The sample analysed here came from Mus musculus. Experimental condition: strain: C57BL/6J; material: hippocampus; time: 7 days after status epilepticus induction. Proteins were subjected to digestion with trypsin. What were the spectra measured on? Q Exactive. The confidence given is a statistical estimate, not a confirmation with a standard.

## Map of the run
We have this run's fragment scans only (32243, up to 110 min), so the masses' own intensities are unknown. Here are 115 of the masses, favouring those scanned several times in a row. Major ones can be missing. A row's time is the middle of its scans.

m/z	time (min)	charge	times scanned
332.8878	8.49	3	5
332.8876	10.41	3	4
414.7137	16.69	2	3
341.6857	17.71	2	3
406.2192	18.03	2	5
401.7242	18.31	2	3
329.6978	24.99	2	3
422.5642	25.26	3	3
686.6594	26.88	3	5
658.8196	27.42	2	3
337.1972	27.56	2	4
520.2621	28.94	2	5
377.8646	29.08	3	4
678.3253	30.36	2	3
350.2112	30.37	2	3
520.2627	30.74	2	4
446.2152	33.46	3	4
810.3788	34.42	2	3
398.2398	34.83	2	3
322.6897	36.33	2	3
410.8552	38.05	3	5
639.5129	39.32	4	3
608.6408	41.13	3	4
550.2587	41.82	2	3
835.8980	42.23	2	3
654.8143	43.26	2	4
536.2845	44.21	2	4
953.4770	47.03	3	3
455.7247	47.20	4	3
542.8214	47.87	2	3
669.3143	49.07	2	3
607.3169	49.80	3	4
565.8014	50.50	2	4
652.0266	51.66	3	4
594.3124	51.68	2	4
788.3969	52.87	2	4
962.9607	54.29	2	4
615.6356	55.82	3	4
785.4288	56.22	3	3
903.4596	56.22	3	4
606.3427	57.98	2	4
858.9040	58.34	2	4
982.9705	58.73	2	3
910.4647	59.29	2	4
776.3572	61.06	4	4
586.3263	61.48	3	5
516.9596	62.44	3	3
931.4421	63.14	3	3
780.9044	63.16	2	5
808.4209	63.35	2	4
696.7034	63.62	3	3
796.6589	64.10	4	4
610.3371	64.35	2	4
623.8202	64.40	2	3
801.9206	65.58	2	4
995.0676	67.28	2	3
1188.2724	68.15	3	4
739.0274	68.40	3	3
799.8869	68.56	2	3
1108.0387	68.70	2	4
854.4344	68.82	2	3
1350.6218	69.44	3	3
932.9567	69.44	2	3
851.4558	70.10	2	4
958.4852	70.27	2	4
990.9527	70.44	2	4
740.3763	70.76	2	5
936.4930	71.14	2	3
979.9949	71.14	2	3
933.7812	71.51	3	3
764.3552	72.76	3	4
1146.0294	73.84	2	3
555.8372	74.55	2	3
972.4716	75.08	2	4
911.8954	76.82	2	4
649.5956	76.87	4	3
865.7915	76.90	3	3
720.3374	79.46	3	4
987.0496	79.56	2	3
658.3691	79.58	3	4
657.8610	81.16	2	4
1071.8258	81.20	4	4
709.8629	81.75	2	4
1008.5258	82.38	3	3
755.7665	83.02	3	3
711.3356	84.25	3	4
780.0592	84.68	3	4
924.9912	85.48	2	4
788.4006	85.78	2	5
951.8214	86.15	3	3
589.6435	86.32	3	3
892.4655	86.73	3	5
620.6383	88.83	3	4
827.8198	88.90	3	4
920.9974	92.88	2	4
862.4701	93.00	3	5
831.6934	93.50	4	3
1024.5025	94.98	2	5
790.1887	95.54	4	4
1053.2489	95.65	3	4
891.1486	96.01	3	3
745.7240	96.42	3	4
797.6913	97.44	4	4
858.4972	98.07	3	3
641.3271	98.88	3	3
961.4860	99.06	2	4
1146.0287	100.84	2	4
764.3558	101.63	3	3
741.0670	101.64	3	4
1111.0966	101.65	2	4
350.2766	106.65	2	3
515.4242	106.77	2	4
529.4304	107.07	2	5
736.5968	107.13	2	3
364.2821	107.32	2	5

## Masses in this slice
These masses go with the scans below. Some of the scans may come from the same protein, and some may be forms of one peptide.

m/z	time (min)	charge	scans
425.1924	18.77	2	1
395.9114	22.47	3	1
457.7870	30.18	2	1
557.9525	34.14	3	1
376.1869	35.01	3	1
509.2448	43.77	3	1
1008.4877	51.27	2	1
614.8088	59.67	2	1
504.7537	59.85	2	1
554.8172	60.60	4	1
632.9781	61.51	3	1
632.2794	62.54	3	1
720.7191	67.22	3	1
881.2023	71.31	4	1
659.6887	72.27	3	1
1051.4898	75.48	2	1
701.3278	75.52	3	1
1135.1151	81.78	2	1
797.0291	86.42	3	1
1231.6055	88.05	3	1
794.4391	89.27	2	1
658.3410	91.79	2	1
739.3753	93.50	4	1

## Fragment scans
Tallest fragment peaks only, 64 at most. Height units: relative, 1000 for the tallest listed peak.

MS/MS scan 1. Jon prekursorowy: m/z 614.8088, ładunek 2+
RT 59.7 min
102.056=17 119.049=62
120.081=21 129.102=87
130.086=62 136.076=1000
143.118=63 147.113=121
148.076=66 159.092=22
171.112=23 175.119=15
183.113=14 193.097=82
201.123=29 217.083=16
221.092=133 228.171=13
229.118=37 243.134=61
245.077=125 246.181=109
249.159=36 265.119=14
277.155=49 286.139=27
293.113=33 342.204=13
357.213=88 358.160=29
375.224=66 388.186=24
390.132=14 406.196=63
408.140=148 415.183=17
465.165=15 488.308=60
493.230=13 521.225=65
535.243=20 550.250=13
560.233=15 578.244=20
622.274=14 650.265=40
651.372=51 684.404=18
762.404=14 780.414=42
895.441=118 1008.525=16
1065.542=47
Peptide call: YGIDEYLEVK, almost certain, 99%
Source protein: Succinate-semialdehyde dehydrogenase, mitochondrial (Aldh5a1, Q8BWF0)
Explained peaks: immonium E at 102.056; y1-H2O at 129.102; y1-NH3 at 130.086; immonium Y at 136.076; int(GI-CO) at 143.118; y1 at 147.113; int(GI) at 171.112; a2 at 193.097; int(ID-CO) at 201.123; int(DE-CO) at 217.083; b2 at 221.092; y2-H2O at 228.171; int(ID) at 229.118; int(LE) at 243.134; int(DE) at 245.077; y2 at 246.181; int(YL-CO) at 249.159; int(EY-CO) at 265.119; int(YL) at 277.155; int(GID) at 286.139; int(EY) at 293.113; int(LEV) at 342.204; y3-H2O at 357.213; int(IDE) at 358.160; y3 at 375.224; int(EYL-H2O) at 388.186; int(DEY-H2O) at 390.132; int(EYL) at 406.196; int(DEY) at 408.140; int(GIDE) at 415.183; y4 at 488.308; int(IDEY) at 521.225; int(EYLE) at 535.243; a5 at 550.250; b5-H2O at 560.233; b5 at 578.244; y5 at 651.372; y6-H2O at 762.404; y6 at 780.414; y7 at 895.441; y8 at 1008.525; y9 at 1065.542

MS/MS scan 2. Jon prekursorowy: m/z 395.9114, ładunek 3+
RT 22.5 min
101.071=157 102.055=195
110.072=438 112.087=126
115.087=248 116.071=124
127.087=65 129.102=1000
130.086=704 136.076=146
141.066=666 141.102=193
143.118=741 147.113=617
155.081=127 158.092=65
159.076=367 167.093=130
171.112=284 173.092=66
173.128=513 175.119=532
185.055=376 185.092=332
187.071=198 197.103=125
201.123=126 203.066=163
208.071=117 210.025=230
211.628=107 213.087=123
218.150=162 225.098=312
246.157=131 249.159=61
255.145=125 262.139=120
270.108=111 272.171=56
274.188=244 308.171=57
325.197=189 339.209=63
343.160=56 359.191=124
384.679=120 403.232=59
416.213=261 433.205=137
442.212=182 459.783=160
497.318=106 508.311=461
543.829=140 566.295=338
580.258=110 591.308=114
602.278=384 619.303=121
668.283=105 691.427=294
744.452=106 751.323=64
Peptide call: VAPARPPPKPR, almost certain, 99%
Source protein: Neurabin-2 (Ppp1r9b, Q6R891)
Explained peaks: immonium R-NH3 at 112.087; a2 at 143.118; y1-NH3 at 158.092; b2 at 171.112; y1 at 175.119; y4++ at 249.159; y2-NH3 at 255.145; y2 at 272.171; int(PAR) at 325.197; y9+++ at 339.209; y8++ at 459.783; y4 at 497.318; y9++ at 508.311; y10++ at 543.829; y6 at 691.427

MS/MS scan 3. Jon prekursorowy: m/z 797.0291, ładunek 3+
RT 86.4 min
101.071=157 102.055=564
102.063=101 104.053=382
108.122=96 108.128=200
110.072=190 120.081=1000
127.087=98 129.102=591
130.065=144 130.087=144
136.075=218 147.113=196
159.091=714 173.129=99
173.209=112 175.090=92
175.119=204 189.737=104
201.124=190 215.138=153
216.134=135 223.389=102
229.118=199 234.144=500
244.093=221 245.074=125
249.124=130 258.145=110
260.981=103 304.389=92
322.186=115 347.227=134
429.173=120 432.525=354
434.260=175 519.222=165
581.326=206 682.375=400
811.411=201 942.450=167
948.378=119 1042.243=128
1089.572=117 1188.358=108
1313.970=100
Peptide call: DKGSMWDQLEDAAMETFSLSK, almost certain, 99%
Source protein: MAP kinase-activating death domain protein (Madd, Q80U28)
Explained peaks: immonium Q at 101.071; immonium E at 102.055; immonium M at 104.053; immonium F at 120.081; y1-H2O at 129.102; y1-NH3 at 130.087; y1 at 147.113; immonium W at 159.091; int(SL-CO) at 173.129; int(SL) at 201.124; a2 at 216.134; y2 at 234.144; int(DQ) at 244.093; int(ED) at 245.074; int(TF) at 249.124; y3 at 347.227; y4 at 434.260; b5 at 519.222; y5 at 581.326; y6 at 682.375; y7 at 811.411; y8 at 942.450; b8 at 948.378

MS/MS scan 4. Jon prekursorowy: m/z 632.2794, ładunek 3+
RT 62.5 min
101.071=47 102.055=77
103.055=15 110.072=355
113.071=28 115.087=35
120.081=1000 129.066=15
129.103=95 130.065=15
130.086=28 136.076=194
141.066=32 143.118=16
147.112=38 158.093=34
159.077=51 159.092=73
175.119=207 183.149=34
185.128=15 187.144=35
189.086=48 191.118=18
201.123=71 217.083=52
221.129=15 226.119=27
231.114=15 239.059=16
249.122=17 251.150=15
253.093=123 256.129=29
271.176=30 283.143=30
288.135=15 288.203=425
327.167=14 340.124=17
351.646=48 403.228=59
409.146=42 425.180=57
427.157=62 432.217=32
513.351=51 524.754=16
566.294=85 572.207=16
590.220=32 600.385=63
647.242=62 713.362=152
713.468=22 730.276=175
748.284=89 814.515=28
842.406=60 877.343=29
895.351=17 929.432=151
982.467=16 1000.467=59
Peptide call: HDSSYGTFASEFYDLR, almost certain, 99%
Source protein: DOMON domain-containing protein FRRS1L (Frrs1l, B1AXV0)
Explained peaks: immonium E at 102.055; immonium H at 110.072; immonium F at 120.081; immonium Y at 136.076; int(GT-H2O) at 141.066; y1-NH3 at 158.093; int(GT) at 159.077; y1 at 175.119; int(SE-CO) at 189.086; int(SE) at 217.083; int(TF-CO) at 221.129; int(TF-H2O) at 231.114; int(TF) at 249.122; b2 at 253.093; y2-NH3 at 271.176; y2 at 288.203; b3 at 340.124; y3 at 403.228; b4-H2O at 409.146; b4 at 427.157; y4 at 566.294; b5-H2O at 572.207; b5 at 590.220; b6 at 647.242; y5 at 713.362; b7-H2O at 730.276; b7 at 748.284; y6 at 842.406; b8-H2O at 877.343; b8 at 895.351; y7 at 929.432; y8-H2O at 982.467; y8 at 1000.467
Looks chimeric with: TLHTTASNWLHLIPQTLSPLKR [z=4] - y4 at 513.351; y5 at 600.385; y6 at 713.468; y7 at 814.515

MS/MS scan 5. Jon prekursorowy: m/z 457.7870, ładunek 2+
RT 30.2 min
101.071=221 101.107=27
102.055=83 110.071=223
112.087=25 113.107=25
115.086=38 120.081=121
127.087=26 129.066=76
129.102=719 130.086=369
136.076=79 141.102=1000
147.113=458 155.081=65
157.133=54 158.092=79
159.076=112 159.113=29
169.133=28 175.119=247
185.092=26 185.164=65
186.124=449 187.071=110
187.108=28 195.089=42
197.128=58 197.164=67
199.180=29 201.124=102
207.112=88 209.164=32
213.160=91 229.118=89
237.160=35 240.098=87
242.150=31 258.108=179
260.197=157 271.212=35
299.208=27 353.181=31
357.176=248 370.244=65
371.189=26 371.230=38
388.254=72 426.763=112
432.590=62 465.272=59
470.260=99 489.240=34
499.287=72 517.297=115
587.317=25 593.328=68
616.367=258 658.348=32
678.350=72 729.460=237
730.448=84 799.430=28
Peptide call: [+57.0215]-KLVEQLK, highly likely, 90%
Source protein: Guanine nucleotide-binding protein G(I)/G(S)/G(O) subunit gamma-2 (Gng2, P63213) (or a close relative)
Explained peaks: immonium Q at 101.071; immonium K at 101.107; immonium E at 102.055; y1-H2O at 129.102; y1-NH3 at 130.086; y1 at 147.113; b1 at 186.124; y2 at 260.197; a2 at 271.212; b2 at 299.208; int(VEQ) at 357.176; y3-H2O at 370.244; y3-NH3 at 371.230; y3 at 388.254; int(LVEQ) at 470.260; y4-H2O at 499.287; y4 at 517.297; y5 at 616.367

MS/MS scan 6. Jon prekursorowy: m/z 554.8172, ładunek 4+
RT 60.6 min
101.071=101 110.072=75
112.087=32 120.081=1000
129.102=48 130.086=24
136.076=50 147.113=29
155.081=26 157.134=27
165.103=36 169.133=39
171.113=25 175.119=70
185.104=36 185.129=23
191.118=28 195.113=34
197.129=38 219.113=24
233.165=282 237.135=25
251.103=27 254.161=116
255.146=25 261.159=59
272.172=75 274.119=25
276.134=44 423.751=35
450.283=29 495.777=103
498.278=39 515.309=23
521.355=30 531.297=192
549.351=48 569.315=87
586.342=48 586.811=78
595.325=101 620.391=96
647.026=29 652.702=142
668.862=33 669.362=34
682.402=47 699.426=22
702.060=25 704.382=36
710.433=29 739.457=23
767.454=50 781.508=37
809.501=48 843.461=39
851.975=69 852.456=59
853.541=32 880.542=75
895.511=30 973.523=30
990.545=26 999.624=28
Peptide call: LFPRPVVAFQAGSFLASRPR, almost certain, 99%
Source protein: MAP kinase-activating death domain protein (Madd, Q80U28)
Explained peaks: immonium Q at 101.071; immonium R-NH3 at 112.087; immonium F at 120.081; int(LA-CO) at 157.134; int(PV-CO) at 169.133; int(VA) at 171.113; y1 at 175.119; int(LA) at 185.129; int(AF-CO) at 191.118; int(PV) at 197.129; int(AF) at 219.113; a2 at 233.165; y2-H2O at 254.161; y2-NH3 at 255.146; b2 at 261.159; y2 at 272.172; int(FQ) at 276.134; y7++ at 423.751; int(PRPV) at 450.283; y9++ at 495.777; y4-NH3 at 498.278; y4 at 515.309; y10++ at 531.297; int(PRPVV) at 549.351; y5-NH3 at 569.315; y5 at 586.342; y11-NH3++ at 586.811; y11++ at 595.325; int(PRPVVA) at 620.391; y18+++ at 652.702; y12++ at 668.862; y12++ M+1 at 669.362; y6-NH3 at 682.402; y6 at 699.426; y13++ at 704.382; b6 at 710.433; a7 at 781.508; b7 at 809.501; y16-NH3++ at 843.461; y16++ at 851.975; b8 at 880.542; y9-NH3 at 973.523; y9 at 990.545

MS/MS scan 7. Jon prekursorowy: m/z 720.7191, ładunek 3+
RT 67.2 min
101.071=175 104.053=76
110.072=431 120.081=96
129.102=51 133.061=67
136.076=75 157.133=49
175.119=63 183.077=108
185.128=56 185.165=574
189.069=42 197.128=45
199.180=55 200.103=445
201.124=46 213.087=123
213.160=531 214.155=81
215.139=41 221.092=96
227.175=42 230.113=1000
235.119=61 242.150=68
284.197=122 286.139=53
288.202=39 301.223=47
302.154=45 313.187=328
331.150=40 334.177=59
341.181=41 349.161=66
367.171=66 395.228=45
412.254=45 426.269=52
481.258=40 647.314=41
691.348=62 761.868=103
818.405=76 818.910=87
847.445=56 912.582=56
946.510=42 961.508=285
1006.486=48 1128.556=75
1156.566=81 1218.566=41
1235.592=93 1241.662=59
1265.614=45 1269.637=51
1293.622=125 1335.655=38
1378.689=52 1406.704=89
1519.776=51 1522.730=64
Peptide call: VLAQLLGMVC[+57.0215]EVRPQVHPN, almost certain, 99%
Source protein: V-type proton ATPase subunit G 2 (Atp6v1g2, Q9WTT4)
Explained peaks: immonium Q at 101.071; immonium M at 104.053; immonium H at 110.072; y1 at 133.061; int(LA-CO) at 157.133; int(LA) at 185.128; a2 at 185.165; int(GM) at 189.069; int(LL-CO) at 199.180; int(AQ) at 200.103; y2-NH3 at 213.087; b2 at 213.160; int(QL-CO) at 214.155; int(LL) at 227.175; y2 at 230.113; int(HP) at 235.119; int(QL) at 242.150; b3 at 284.197; int(LGM) at 302.154; int(LAQ) at 313.187; y3-H2O at 349.161; y3 at 367.171; b4-NH3 at 395.228; b4 at 412.254; int(LAQL) at 426.269; y6 at 691.348; y13++ at 761.868; y14++ at 818.405; y14++ M+1 at 818.910; y7 at 847.445; y8 at 946.510; y10-NH3 at 1218.566; y10 at 1235.592; y13 at 1522.730

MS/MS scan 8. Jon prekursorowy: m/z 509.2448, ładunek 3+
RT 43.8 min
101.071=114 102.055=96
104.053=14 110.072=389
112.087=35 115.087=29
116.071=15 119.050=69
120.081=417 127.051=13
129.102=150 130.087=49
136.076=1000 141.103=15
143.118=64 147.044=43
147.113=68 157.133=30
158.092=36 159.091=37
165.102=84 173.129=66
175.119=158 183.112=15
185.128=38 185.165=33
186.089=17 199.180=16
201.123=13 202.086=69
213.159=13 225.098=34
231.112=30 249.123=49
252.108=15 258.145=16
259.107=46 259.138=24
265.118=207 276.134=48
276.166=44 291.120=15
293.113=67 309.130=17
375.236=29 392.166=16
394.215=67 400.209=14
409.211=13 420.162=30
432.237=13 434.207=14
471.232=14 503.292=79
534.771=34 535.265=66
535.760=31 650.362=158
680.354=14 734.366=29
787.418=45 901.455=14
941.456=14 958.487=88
Peptide call: YEFQGNHFQVTR, almost certain, 99%
Source protein: Dipeptidyl peptidase 3 (Dpp3, Q99KK7)
Explained peaks: immonium Q at 101.071; immonium E at 102.055; immonium H at 110.072; immonium R-NH3 at 112.087; immonium F at 120.081; immonium Y at 136.076; y1-NH3 at 158.092; int(VT-CO) at 173.129; y1 at 175.119; int(VT-H2O) at 183.112; int(QG) at 186.089; int(VT) at 201.123; int(NH) at 252.108; y2-NH3 at 259.138; a2 at 265.118; int(FQ) at 276.134; y2 at 276.166; b2 at 293.113; int(GNH) at 309.130; y3 at 375.236; y6++ at 394.215; y8-NH3++ at 471.232; y4 at 503.292; y9-H2O++ at 534.771; y9-NH3++ at 535.265; y5 at 650.362; y6 at 787.418; y7 at 901.455; y8-NH3 at 941.456; y8 at 958.487

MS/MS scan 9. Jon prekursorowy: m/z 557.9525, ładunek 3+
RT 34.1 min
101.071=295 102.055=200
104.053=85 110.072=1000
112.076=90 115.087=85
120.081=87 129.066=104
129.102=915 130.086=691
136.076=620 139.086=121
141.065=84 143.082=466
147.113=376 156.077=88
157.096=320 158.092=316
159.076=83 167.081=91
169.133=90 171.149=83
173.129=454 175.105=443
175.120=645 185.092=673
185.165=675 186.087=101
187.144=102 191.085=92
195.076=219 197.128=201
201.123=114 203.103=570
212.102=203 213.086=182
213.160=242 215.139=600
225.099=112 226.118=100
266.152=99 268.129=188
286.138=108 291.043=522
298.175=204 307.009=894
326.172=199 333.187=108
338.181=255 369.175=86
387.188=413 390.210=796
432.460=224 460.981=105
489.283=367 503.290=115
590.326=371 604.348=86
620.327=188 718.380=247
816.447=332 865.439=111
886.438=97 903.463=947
Peptide call: TTITTTTSSSTTVGSAR, highly likely, 90%
Source protein: Myeloid-associated differentiation marker (Myadm, O35682)
Explained peaks: y1-NH3 at 158.092; a2 at 175.105; y1 at 175.120; b2-H2O at 185.092; b2 at 203.103; b3-H2O at 298.175; y3 at 333.187; y4 at 390.210; y5 at 489.283; y6 at 590.326; y9 at 865.439

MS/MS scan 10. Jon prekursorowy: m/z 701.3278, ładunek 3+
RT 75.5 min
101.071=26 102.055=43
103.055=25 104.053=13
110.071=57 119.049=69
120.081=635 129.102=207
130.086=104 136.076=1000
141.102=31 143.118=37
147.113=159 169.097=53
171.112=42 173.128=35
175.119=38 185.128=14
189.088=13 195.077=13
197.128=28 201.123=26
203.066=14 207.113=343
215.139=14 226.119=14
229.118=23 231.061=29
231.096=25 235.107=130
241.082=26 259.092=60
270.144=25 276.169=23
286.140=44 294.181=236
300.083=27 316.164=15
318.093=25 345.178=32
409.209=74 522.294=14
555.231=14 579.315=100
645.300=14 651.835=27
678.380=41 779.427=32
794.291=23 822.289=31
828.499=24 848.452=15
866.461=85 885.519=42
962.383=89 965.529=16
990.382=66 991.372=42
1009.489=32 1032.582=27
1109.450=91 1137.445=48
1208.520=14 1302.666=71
Peptide call: YADDSFTPAFVSTVGIDFK with a sodium ion in place of a proton (+21.982 Da); the site is not settled, highly likely, 90%
Source protein: Ras-related protein Rab-3A (Rab3a, P63011) (or a close relative)
Explained peaks: immonium F at 120.081; y1-H2O at 129.102; y1-NH3 at 130.086; immonium Y at 136.076; int(PA-CO) at 141.102; int(GI-CO) at 143.118; y1 at 147.113; int(PA) at 169.097; int(GI) at 171.112; int(TV-CO) at 173.128; int(ST) at 189.088; int(TV) at 201.123; a2 at 207.113; int(ID) at 229.118; b2 at 235.107; int(TPA) at 270.144; y2-H2O at 276.169; int(GID) at 286.140; y2 at 294.181; int(PAF) at 316.164; int(STVG) at 345.178; y3 at 409.209; y4 at 522.294; y5 at 579.315; y6 at 678.380; y7 at 779.427; a7 at 794.291; b7 at 822.289; y8-H2O at 848.452; y8 at 866.461; a9 at 962.383; y9 at 965.529; b9 at 990.382; a10 at 1109.450; b10 at 1137.445

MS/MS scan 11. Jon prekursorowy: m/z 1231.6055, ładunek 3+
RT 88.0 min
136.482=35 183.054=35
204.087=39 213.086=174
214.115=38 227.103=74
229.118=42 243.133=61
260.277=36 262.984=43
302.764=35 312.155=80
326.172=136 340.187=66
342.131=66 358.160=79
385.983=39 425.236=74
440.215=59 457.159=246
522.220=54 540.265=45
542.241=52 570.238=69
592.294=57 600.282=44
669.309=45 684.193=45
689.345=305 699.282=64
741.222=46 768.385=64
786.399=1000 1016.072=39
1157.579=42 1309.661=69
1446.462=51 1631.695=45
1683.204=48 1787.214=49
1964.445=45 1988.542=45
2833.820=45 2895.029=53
Peptide call: EIDLESIFSLNPDLVPDEDIEPSPELPPPSSSSK, about even, 60% / none of these, about even, 40%
Source protein: Kinesin-like protein KIF2A (Kif2a, P28740), if the peptide is right
Explained peaks: int(PD) at 213.086; int(EP) at 227.103; int(ID) at 229.118; b2 at 243.133; int(VPD) at 312.155; int(PDL) at 326.172; int(IEP) at 340.187; int(PDE) at 342.131; b3 at 358.160; int(PDLV) at 425.236; int(LNPD) at 440.215; int(PDED) at 457.159; int(PDEDI) at 570.238; y6 at 592.294; b5 at 600.282; b6-H2O at 669.309; y7 at 689.345; int(PDEDIE) at 699.282; y8-H2O at 768.385; y8 at 786.399; y13 at 1309.661

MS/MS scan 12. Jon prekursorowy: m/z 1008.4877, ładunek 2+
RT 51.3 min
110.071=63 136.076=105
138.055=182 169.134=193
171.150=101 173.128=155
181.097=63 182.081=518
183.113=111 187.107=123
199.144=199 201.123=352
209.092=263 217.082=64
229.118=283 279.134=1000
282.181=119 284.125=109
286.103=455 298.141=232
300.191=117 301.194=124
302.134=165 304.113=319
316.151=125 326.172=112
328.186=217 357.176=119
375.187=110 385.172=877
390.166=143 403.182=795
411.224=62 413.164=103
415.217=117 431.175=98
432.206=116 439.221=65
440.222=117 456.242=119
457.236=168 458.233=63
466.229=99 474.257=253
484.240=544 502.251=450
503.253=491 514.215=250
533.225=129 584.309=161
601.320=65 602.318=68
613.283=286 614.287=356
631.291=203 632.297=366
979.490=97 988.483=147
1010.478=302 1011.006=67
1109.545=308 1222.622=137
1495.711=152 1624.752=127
Peptide call: SEVDC[+57.0215]PPGVTKEITAGAER, about even, 60% / none of these, about even, 40%
Source protein: Tudor domain-containing protein 1 (Tdrd1, Q99MV1), if the peptide is right
Explained peaks: b2 at 217.082; b3-H2O at 298.141; b3 at 316.151; a4 at 403.182; b4-H2O at 413.164; b4 at 431.175; y5 at 503.253; b14-H2O at 1495.711; b16-NH3 at 1624.752

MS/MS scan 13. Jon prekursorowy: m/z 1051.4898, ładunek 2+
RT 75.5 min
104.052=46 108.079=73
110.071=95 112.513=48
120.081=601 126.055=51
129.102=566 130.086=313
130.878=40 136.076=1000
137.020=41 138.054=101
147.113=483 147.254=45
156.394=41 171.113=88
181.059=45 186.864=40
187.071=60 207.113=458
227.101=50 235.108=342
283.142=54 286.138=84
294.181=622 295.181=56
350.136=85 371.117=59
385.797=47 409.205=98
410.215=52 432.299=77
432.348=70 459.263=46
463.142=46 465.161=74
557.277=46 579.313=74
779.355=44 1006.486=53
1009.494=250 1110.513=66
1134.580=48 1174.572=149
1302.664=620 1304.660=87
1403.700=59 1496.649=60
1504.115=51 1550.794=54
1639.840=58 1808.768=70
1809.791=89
Peptide call: no reliable match

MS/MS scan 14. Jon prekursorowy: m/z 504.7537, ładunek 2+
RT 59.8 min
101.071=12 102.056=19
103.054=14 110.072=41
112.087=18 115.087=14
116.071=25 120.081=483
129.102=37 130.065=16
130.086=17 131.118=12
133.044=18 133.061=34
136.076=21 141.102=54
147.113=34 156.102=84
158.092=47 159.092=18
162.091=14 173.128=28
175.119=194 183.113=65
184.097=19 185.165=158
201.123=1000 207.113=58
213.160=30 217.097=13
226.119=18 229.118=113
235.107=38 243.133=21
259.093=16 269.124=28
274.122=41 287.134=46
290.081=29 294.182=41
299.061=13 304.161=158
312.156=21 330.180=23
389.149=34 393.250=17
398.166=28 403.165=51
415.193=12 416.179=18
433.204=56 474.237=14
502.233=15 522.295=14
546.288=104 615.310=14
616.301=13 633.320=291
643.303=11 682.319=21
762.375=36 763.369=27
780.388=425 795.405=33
Peptide call: DIFSLEER, almost certain, 99%
Source protein: Sodium/potassium/calcium exchanger 2 (Slc24a2, Q8BUN9)
Explained peaks: immonium E at 102.056; immonium R-NH3 at 112.087; immonium F at 120.081; y1-NH3 at 158.092; y1 at 175.119; a2 at 201.123; int(FS-CO) at 207.113; int(FS-H2O) at 217.097; b2 at 229.118; int(FS) at 235.107; int(LE) at 243.133; int(EE) at 259.093; y2-NH3 at 287.134; y2 at 304.161; y3-H2O at 415.193; y3-NH3 at 416.179; y3 at 433.204; y4 at 546.288; y5-H2O at 615.310; y5 at 633.320; y6-H2O at 762.375; y6-NH3 at 763.369; y6 at 780.388

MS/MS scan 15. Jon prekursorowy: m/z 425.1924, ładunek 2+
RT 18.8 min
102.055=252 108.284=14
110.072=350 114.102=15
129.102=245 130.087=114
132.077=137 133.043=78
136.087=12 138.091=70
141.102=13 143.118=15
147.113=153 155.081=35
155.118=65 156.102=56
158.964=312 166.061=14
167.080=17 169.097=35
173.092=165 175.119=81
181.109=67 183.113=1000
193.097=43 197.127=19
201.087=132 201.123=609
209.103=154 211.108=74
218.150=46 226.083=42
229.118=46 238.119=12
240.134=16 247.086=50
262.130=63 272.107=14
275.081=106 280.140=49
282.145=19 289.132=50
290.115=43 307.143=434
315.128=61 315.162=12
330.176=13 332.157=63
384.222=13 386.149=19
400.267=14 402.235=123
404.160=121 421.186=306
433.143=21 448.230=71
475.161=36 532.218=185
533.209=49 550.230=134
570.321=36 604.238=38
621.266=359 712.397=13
Peptide call: EVAENC[+57.0215]K, almost certain, 99%
Source protein: Isocitrate dehydrogenase [NAD] subunit alpha, mitochondrial (Idh3a, Q9D6R2)
Explained peaks: a1 at 102.055; y1-H2O at 129.102; y1-NH3 at 130.087; immonium C(cam) at 133.043; y1 at 147.113; int(AE-CO) at 173.092; int(AE) at 201.087; a2 at 201.123; b2-H2O at 211.108; b2 at 229.118; int(NC[+57.0215]-CO) at 247.086; int(NC[+57.0215]) at 275.081; b3-H2O at 282.145; y2-H2O at 289.132; y2-NH3 at 290.115; y2 at 307.143; int(AEN) at 315.128; y3-NH3 at 404.160; y3 at 421.186; int(AENC[+57.0215]) at 475.161; y4-H2O at 532.218; y4 at 550.230; y5-NH3 at 604.238; y5 at 621.266
Looks chimeric with: HAAPAPSAK [z=2] - b2 at 209.103; y2 at 218.150; b3 at 280.140; y4 at 402.235; b5 at 448.230; y6 at 570.321; y8 at 712.397

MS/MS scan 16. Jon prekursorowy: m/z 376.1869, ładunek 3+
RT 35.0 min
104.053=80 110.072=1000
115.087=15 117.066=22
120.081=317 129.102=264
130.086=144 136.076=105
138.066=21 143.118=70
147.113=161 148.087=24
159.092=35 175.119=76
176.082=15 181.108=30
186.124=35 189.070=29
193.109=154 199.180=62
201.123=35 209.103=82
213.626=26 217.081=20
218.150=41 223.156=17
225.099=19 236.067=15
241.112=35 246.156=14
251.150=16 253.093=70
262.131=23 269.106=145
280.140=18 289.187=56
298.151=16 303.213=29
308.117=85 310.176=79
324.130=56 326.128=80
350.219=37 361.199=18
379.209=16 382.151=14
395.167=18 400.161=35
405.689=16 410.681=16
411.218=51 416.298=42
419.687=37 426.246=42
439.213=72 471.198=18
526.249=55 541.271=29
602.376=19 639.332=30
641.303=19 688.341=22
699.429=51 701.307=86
Peptide call: HMGLFDHAAK, almost certain, 99%
Source protein: Isocitrate dehydrogenase [NAD] subunit alpha, mitochondrial (Idh3a, Q9D6R2)
Explained peaks: immonium M at 104.053; immonium H at 110.072; immonium F at 120.081; y1-H2O at 129.102; y1-NH3 at 130.086; y1 at 147.113; int(HA-CO) at 181.108; int(MG) at 189.070; y2-NH3 at 201.123; int(HA) at 209.103; y4++ at 213.626; y2 at 218.150; int(DH-CO) at 225.099; a2 at 241.112; int(DH) at 253.093; b2 at 269.106; int(HAA) at 280.140; y3 at 289.187; b3-H2O at 308.117; int(DHA) at 324.130; b3 at 326.128; int(DHAA) at 395.167; int(FDH) at 400.161; b7-H2O++ at 410.681; a4 at 411.218; b7++ at 419.687; y4 at 426.246; b4 at 439.213; int(FDHA) at 471.198; y5 at 541.271; y6 at 688.341; b6 at 701.307

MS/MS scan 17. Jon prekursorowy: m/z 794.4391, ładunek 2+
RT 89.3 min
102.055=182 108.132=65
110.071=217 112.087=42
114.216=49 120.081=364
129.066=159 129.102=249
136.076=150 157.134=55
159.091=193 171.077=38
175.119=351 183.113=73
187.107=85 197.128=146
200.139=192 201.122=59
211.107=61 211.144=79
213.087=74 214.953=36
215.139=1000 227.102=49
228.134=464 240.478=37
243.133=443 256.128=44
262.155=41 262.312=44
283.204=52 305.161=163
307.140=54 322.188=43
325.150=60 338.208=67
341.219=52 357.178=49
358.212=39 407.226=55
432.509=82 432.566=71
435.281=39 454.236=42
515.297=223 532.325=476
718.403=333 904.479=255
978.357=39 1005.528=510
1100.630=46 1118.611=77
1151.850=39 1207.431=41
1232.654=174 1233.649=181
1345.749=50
Peptide call: EILNLTWWPLFR, almost certain, 99%
Source protein: Sodium/potassium/calcium exchanger 2 (Slc24a2, Q8BUN9) (or a close relative)
Explained peaks: a1 at 102.055; immonium R-NH3 at 112.087; immonium F at 120.081; immonium W at 159.091; y1 at 175.119; int(LN-CO) at 200.139; int(PL) at 211.144; a2 at 215.139; int(LN) at 228.134; b2 at 243.133; y2-NH3 at 305.161; y2 at 322.188; b3-H2O at 338.208; int(ILN) at 341.219; int(PLF) at 358.212; y4-NH3 at 515.297; y4 at 532.325; y5 at 718.403; y6 at 904.479; y7 at 1005.528; y8 at 1118.611; y9 at 1232.654; y9 M+1 at 1233.649; y10 at 1345.749

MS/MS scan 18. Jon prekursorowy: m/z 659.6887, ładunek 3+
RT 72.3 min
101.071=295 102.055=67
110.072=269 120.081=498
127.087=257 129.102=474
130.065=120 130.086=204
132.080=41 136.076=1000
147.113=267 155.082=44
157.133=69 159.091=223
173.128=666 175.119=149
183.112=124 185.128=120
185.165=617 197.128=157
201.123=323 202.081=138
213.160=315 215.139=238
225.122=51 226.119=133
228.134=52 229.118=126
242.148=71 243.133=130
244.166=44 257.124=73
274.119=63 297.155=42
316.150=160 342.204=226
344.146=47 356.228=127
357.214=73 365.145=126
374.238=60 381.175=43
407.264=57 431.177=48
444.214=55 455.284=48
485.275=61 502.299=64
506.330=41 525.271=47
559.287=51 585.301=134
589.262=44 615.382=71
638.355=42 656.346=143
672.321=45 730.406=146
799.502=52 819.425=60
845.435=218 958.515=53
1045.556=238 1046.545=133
Peptide call: VIELSNYISLDDLQQVK, almost certain, 99%
Source protein: Glycerophosphocholine cholinephosphodiesterase ENPP6 (Enpp6, Q8BGN3)
Explained peaks: immonium Q at 101.071; immonium E at 102.055; y1-H2O at 129.102; y1-NH3 at 130.086; immonium Y at 136.076; y1 at 147.113; a2 at 185.165; b2 at 213.160; int(SLD) at 316.150; b3 at 342.204; int(LDD) at 344.146; y3-H2O at 356.228; y3-NH3 at 357.214; int(SNY) at 365.145; y3 at 374.238; int(SLDD) at 431.177; b4 at 455.284; y4-NH3 at 485.275; y4 at 502.299; y5 at 615.382; b6-H2O at 638.355; y6 at 730.406; b7 at 819.425; y7 at 845.435; y8 at 958.515; y9 at 1045.556

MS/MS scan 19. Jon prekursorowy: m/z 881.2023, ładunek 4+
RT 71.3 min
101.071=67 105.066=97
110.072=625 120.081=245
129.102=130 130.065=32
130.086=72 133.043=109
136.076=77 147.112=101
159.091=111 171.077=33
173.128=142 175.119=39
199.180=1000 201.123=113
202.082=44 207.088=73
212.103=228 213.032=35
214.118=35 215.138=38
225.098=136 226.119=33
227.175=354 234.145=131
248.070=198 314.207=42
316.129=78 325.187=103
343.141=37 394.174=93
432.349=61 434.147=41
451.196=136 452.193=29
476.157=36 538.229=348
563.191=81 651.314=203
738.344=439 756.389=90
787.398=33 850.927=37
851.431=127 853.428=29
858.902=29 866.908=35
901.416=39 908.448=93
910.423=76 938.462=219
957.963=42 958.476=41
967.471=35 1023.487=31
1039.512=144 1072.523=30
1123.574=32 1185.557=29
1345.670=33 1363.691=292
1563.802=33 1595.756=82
Peptide call: LLSC[+57.0215]WEITNHGVVNVVHSLPNLTSLSLSGC[+57.0215]SK, highly likely, 90%
Source protein: F-box/LRR-repeat protein 16 (Fbxl16, A2RT62)
Explained peaks: immonium H at 110.072; y1-H2O at 129.102; y1-NH3 at 130.086; immonium C(cam) at 133.043; y1 at 147.112; immonium W at 159.091; int(LS-CO) at 173.128; a2 at 199.180; int(LS) at 201.123; int(HS-H2O) at 207.088; int(PN) at 212.103; int(VN) at 214.118; int(IT) at 215.138; int(HS) at 225.098; b2 at 227.175; y2 at 234.145; int(SC[+57.0215]) at 248.070; b3 at 314.207; int(WE) at 316.129; int(LPN) at 325.187; y3 at 394.174; int(SC[+57.0215]W) at 434.147; y4 at 451.196; int(C[+57.0215]WE) at 476.157; y5 at 538.229; int(SC[+57.0215]WE) at 563.191; y6 at 651.314; y7 at 738.344; y16++ at 850.927; y8 at 851.431; b15-NH3++ at 853.428; y9 at 938.462; y10 at 1039.512; y13-H2O at 1345.670; y13 at 1363.691; y15 at 1563.802

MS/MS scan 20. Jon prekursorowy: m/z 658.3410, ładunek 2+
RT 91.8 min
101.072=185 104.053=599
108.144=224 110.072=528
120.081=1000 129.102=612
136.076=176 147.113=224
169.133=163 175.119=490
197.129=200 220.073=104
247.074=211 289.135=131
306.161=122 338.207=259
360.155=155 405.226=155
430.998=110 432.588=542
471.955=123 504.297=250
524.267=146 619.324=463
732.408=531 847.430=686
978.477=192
Peptide call: [-17.0265]-QLLMDLDVVMR, almost certain, 99%
Source protein: Dual specificity mitogen-activated protein kinase kinase 4 (Map2k4, P47809)
Explained peaks: immonium Q at 101.072; immonium M at 104.053; y1 at 175.119; a2 at 197.129; int(MD) at 247.074; y2-NH3 at 289.135; y2 at 306.161; b3 at 338.207; y3 at 405.226; y4 at 504.297; y5 at 619.324; y6 at 732.408; y7 at 847.430; y8 at 978.477

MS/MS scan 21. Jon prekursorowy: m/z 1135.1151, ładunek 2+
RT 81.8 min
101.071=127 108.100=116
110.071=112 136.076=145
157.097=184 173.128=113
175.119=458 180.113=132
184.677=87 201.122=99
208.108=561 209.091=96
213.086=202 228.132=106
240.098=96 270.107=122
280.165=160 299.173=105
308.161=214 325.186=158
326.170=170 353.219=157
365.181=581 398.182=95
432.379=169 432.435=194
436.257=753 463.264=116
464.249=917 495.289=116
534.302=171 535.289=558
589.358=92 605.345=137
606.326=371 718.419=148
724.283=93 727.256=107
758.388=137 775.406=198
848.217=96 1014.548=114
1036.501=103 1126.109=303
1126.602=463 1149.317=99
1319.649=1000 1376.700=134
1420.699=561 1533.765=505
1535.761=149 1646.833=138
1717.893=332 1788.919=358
Peptide call: QPVGVAAIITPWNFPSAMITR, highly likely, 90%
Source protein: Succinate-semialdehyde dehydrogenase, mitochondrial (Aldh5a1, Q8BWF0)
Explained peaks: a1 at 101.071; int(VG) at 157.097; y1 at 175.119; b2-H2O at 208.108; b2-NH3 at 209.091; int(GVA) at 228.132; b3-NH3 at 308.161; b3 at 325.186; int(PVGV) at 353.219; b4-NH3 at 365.181; int(PWN) at 398.182; b5-H2O at 463.264; b5-NH3 at 464.249; int(PVGVAA) at 495.289; b6-H2O at 534.302; b6-NH3 at 535.289; b7-H2O at 605.345; b7-NH3 at 606.326; b8-H2O at 718.419; y7-NH3 at 758.388; y7 at 775.406; y9 at 1036.501; parent-H2O++ at 1126.109; parent-NH3++ at 1126.602; y11 at 1319.649; y12 at 1420.699; y13 at 1533.765; y14 at 1646.833; y15 at 1717.893; y16 at 1788.919

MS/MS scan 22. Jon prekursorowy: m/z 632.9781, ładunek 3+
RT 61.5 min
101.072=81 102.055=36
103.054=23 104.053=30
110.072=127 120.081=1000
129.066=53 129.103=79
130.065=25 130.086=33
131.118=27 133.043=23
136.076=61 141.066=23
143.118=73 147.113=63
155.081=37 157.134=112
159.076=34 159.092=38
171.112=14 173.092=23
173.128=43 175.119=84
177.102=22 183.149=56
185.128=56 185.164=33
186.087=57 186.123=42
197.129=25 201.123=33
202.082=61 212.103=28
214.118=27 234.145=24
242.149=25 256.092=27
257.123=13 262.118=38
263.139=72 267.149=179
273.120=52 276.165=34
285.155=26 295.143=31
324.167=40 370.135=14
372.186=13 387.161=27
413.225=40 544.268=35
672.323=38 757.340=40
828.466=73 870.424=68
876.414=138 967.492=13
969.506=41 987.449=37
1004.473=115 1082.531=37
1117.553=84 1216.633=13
Peptide call: FFNSANVLQGFQMHTR, almost certain, 99%
Source protein: MAP kinase-activating death domain protein (Madd, Q80U28)
Explained peaks: immonium Q at 101.072; immonium M at 104.053; immonium H at 110.072; immonium F at 120.081; int(SA-H2O) at 141.066; int(SA) at 159.076; y1 at 175.119; int(AN) at 186.087; int(NV-CO) at 186.123; int(NS) at 202.082; int(NV) at 214.118; int(LQ) at 242.149; int(FN) at 262.118; a2 at 267.149; int(NSA) at 273.120; y2 at 276.165; int(ANV) at 285.155; b2 at 295.143; int(SANV) at 372.186; int(NSAN) at 387.161; y3 at 413.225; y4 at 544.268; y5 at 672.323; y7 at 876.414; y8-NH3 at 987.449; y8 at 1004.473; y9 at 1117.553; y10 at 1216.633

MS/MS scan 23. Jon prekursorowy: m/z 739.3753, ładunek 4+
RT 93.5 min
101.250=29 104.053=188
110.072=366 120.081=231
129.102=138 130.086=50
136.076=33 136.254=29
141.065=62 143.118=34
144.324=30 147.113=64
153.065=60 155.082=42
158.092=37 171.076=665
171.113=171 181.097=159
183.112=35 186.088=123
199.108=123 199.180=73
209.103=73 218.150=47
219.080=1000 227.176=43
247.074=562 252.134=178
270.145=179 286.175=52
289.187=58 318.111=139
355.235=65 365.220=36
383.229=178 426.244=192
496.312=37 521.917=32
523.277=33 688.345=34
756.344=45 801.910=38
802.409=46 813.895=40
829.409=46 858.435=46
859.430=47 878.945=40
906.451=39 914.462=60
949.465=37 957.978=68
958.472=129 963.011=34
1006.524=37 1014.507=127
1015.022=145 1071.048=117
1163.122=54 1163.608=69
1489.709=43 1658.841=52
Compared with scan 16, the neutral mass is about 1827.93 Da heavier. Shared peaks include that scan's y1, y2, y3, y4 and y6.
Peptide call: DMANPTALLLSAVMMLRHMGLFDHAAK, almost certain, 99%
Source protein: Isocitrate dehydrogenase [NAD] subunit alpha, mitochondrial (Idh3a, Q9D6R2)
Explained peaks: immonium M at 104.053; immonium H at 110.072; immonium F at 120.081; y1-H2O at 129.102; y1-NH3 at 130.086; int(AV-CO) at 143.118; y1 at 147.113; int(AN-CO) at 158.092; int(AV) at 171.113; y5+++ at 181.097; int(AN) at 186.088; int(PT) at 199.108; int(LL-CO) at 199.180; int(HA) at 209.103; y2 at 218.150; a2 at 219.080; int(LL) at 227.176; b2 at 247.074; int(PTA-H2O) at 252.134; int(PTA) at 270.145; int(TAL) at 286.175; y3 at 289.187; b3 at 318.111; int(PTAL) at 383.229; y4 at 426.244; int(PTALL) at 496.312; y6 at 688.345; y14++ at 829.409; y15++ at 878.945; y16++ at 914.462; y17-NH3++ at 949.465; y17++ at 957.978; y17++ M+1 at 958.472; y21++ at 1163.122

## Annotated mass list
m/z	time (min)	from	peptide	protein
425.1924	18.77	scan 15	EVAENC[+57.0215]K	Idh3a
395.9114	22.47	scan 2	VAPARPPPKPR	Ppp1r9b
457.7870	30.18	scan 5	[+57.0215]-KLVEQLK	Gng2 (or a close relative)
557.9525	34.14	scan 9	TTITTTTSSSTTVGSAR	Myadm
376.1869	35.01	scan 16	HMGLFDHAAK	Idh3a
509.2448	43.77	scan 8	YEFQGNHFQVTR	Dpp3
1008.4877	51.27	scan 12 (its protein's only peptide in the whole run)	SEVDC[+57.0215]PPGVTKEITAGAER (uncertain)	Tdrd1, if the peptide is right (rests on one peptide)
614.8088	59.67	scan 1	YGIDEYLEVK	Aldh5a1
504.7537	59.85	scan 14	DIFSLEER	Slc24a2
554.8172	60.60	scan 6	LFPRPVVAFQAGSFLASRPR	Madd
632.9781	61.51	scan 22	FFNSANVLQGFQMHTR	Madd
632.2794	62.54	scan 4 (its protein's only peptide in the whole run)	HDSSYGTFASEFYDLR	Frrs1l (rests on one peptide)
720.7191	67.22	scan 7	VLAQLLGMVC[+57.0215]EVRPQVHPN	Atp6v1g2
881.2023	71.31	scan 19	LLSC[+57.0215]WEITNHGVVNVVHSLPNLTSLSLSGC[+57.0215]SK	Fbxl16
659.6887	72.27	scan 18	VIELSNYISLDDLQQVK	Enpp6
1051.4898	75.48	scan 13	unknown	-
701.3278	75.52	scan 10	YADDSFTPAFVSTVGIDFK with a sodium ion in place of a proton (+21.982 Da); the site is not settled	Rab3a (or a close relative)
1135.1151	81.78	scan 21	QPVGVAAIITPWNFPSAMITR	Aldh5a1
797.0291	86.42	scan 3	DKGSMWDQLEDAAMETFSLSK	Madd
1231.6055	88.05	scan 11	EIDLESIFSLNPDLVPDEDIEPSPELPPPSSSSK (uncertain)	Kif2a, if the peptide is right
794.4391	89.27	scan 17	EILNLTWWPLFR	Slc24a2 (or a close relative)
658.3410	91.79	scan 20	[-17.0265]-QLLMDLDVVMR	Map2k4
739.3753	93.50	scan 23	DMANPTALLLSAVMMLRHMGLFDHAAK	Idh3a

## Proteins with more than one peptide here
- Scans 1 and 21: 2 peptides of Succinate-semialdehyde dehydrogenase, mitochondrial (Aldh5a1, Q8BWF0). These scans cover residues 181-201 and 507-516 of its 523 residues.
- Scans 3, 6 and 22: 3 peptides of MAP kinase-activating death domain protein (Madd, Q80U28). These scans cover residues 495-510, 514-533 and 1288-1308 of its 1577 residues.
- Scans 14 and 17: 2 peptides of Sodium/potassium/calcium exchanger 2 (Slc24a2, Q8BUN9). These scans cover residues 124-131 and 230-241 of its 666 residues. 1 of the peptides could also come from a close relative.
- Scans 15, 16 and 23: 3 peptides of Isocitrate dehydrogenase [NAD] subunit alpha, mitochondrial (Idh3a, Q9D6R2). These scans cover residues 217-223 and 300-326 of its 366 residues.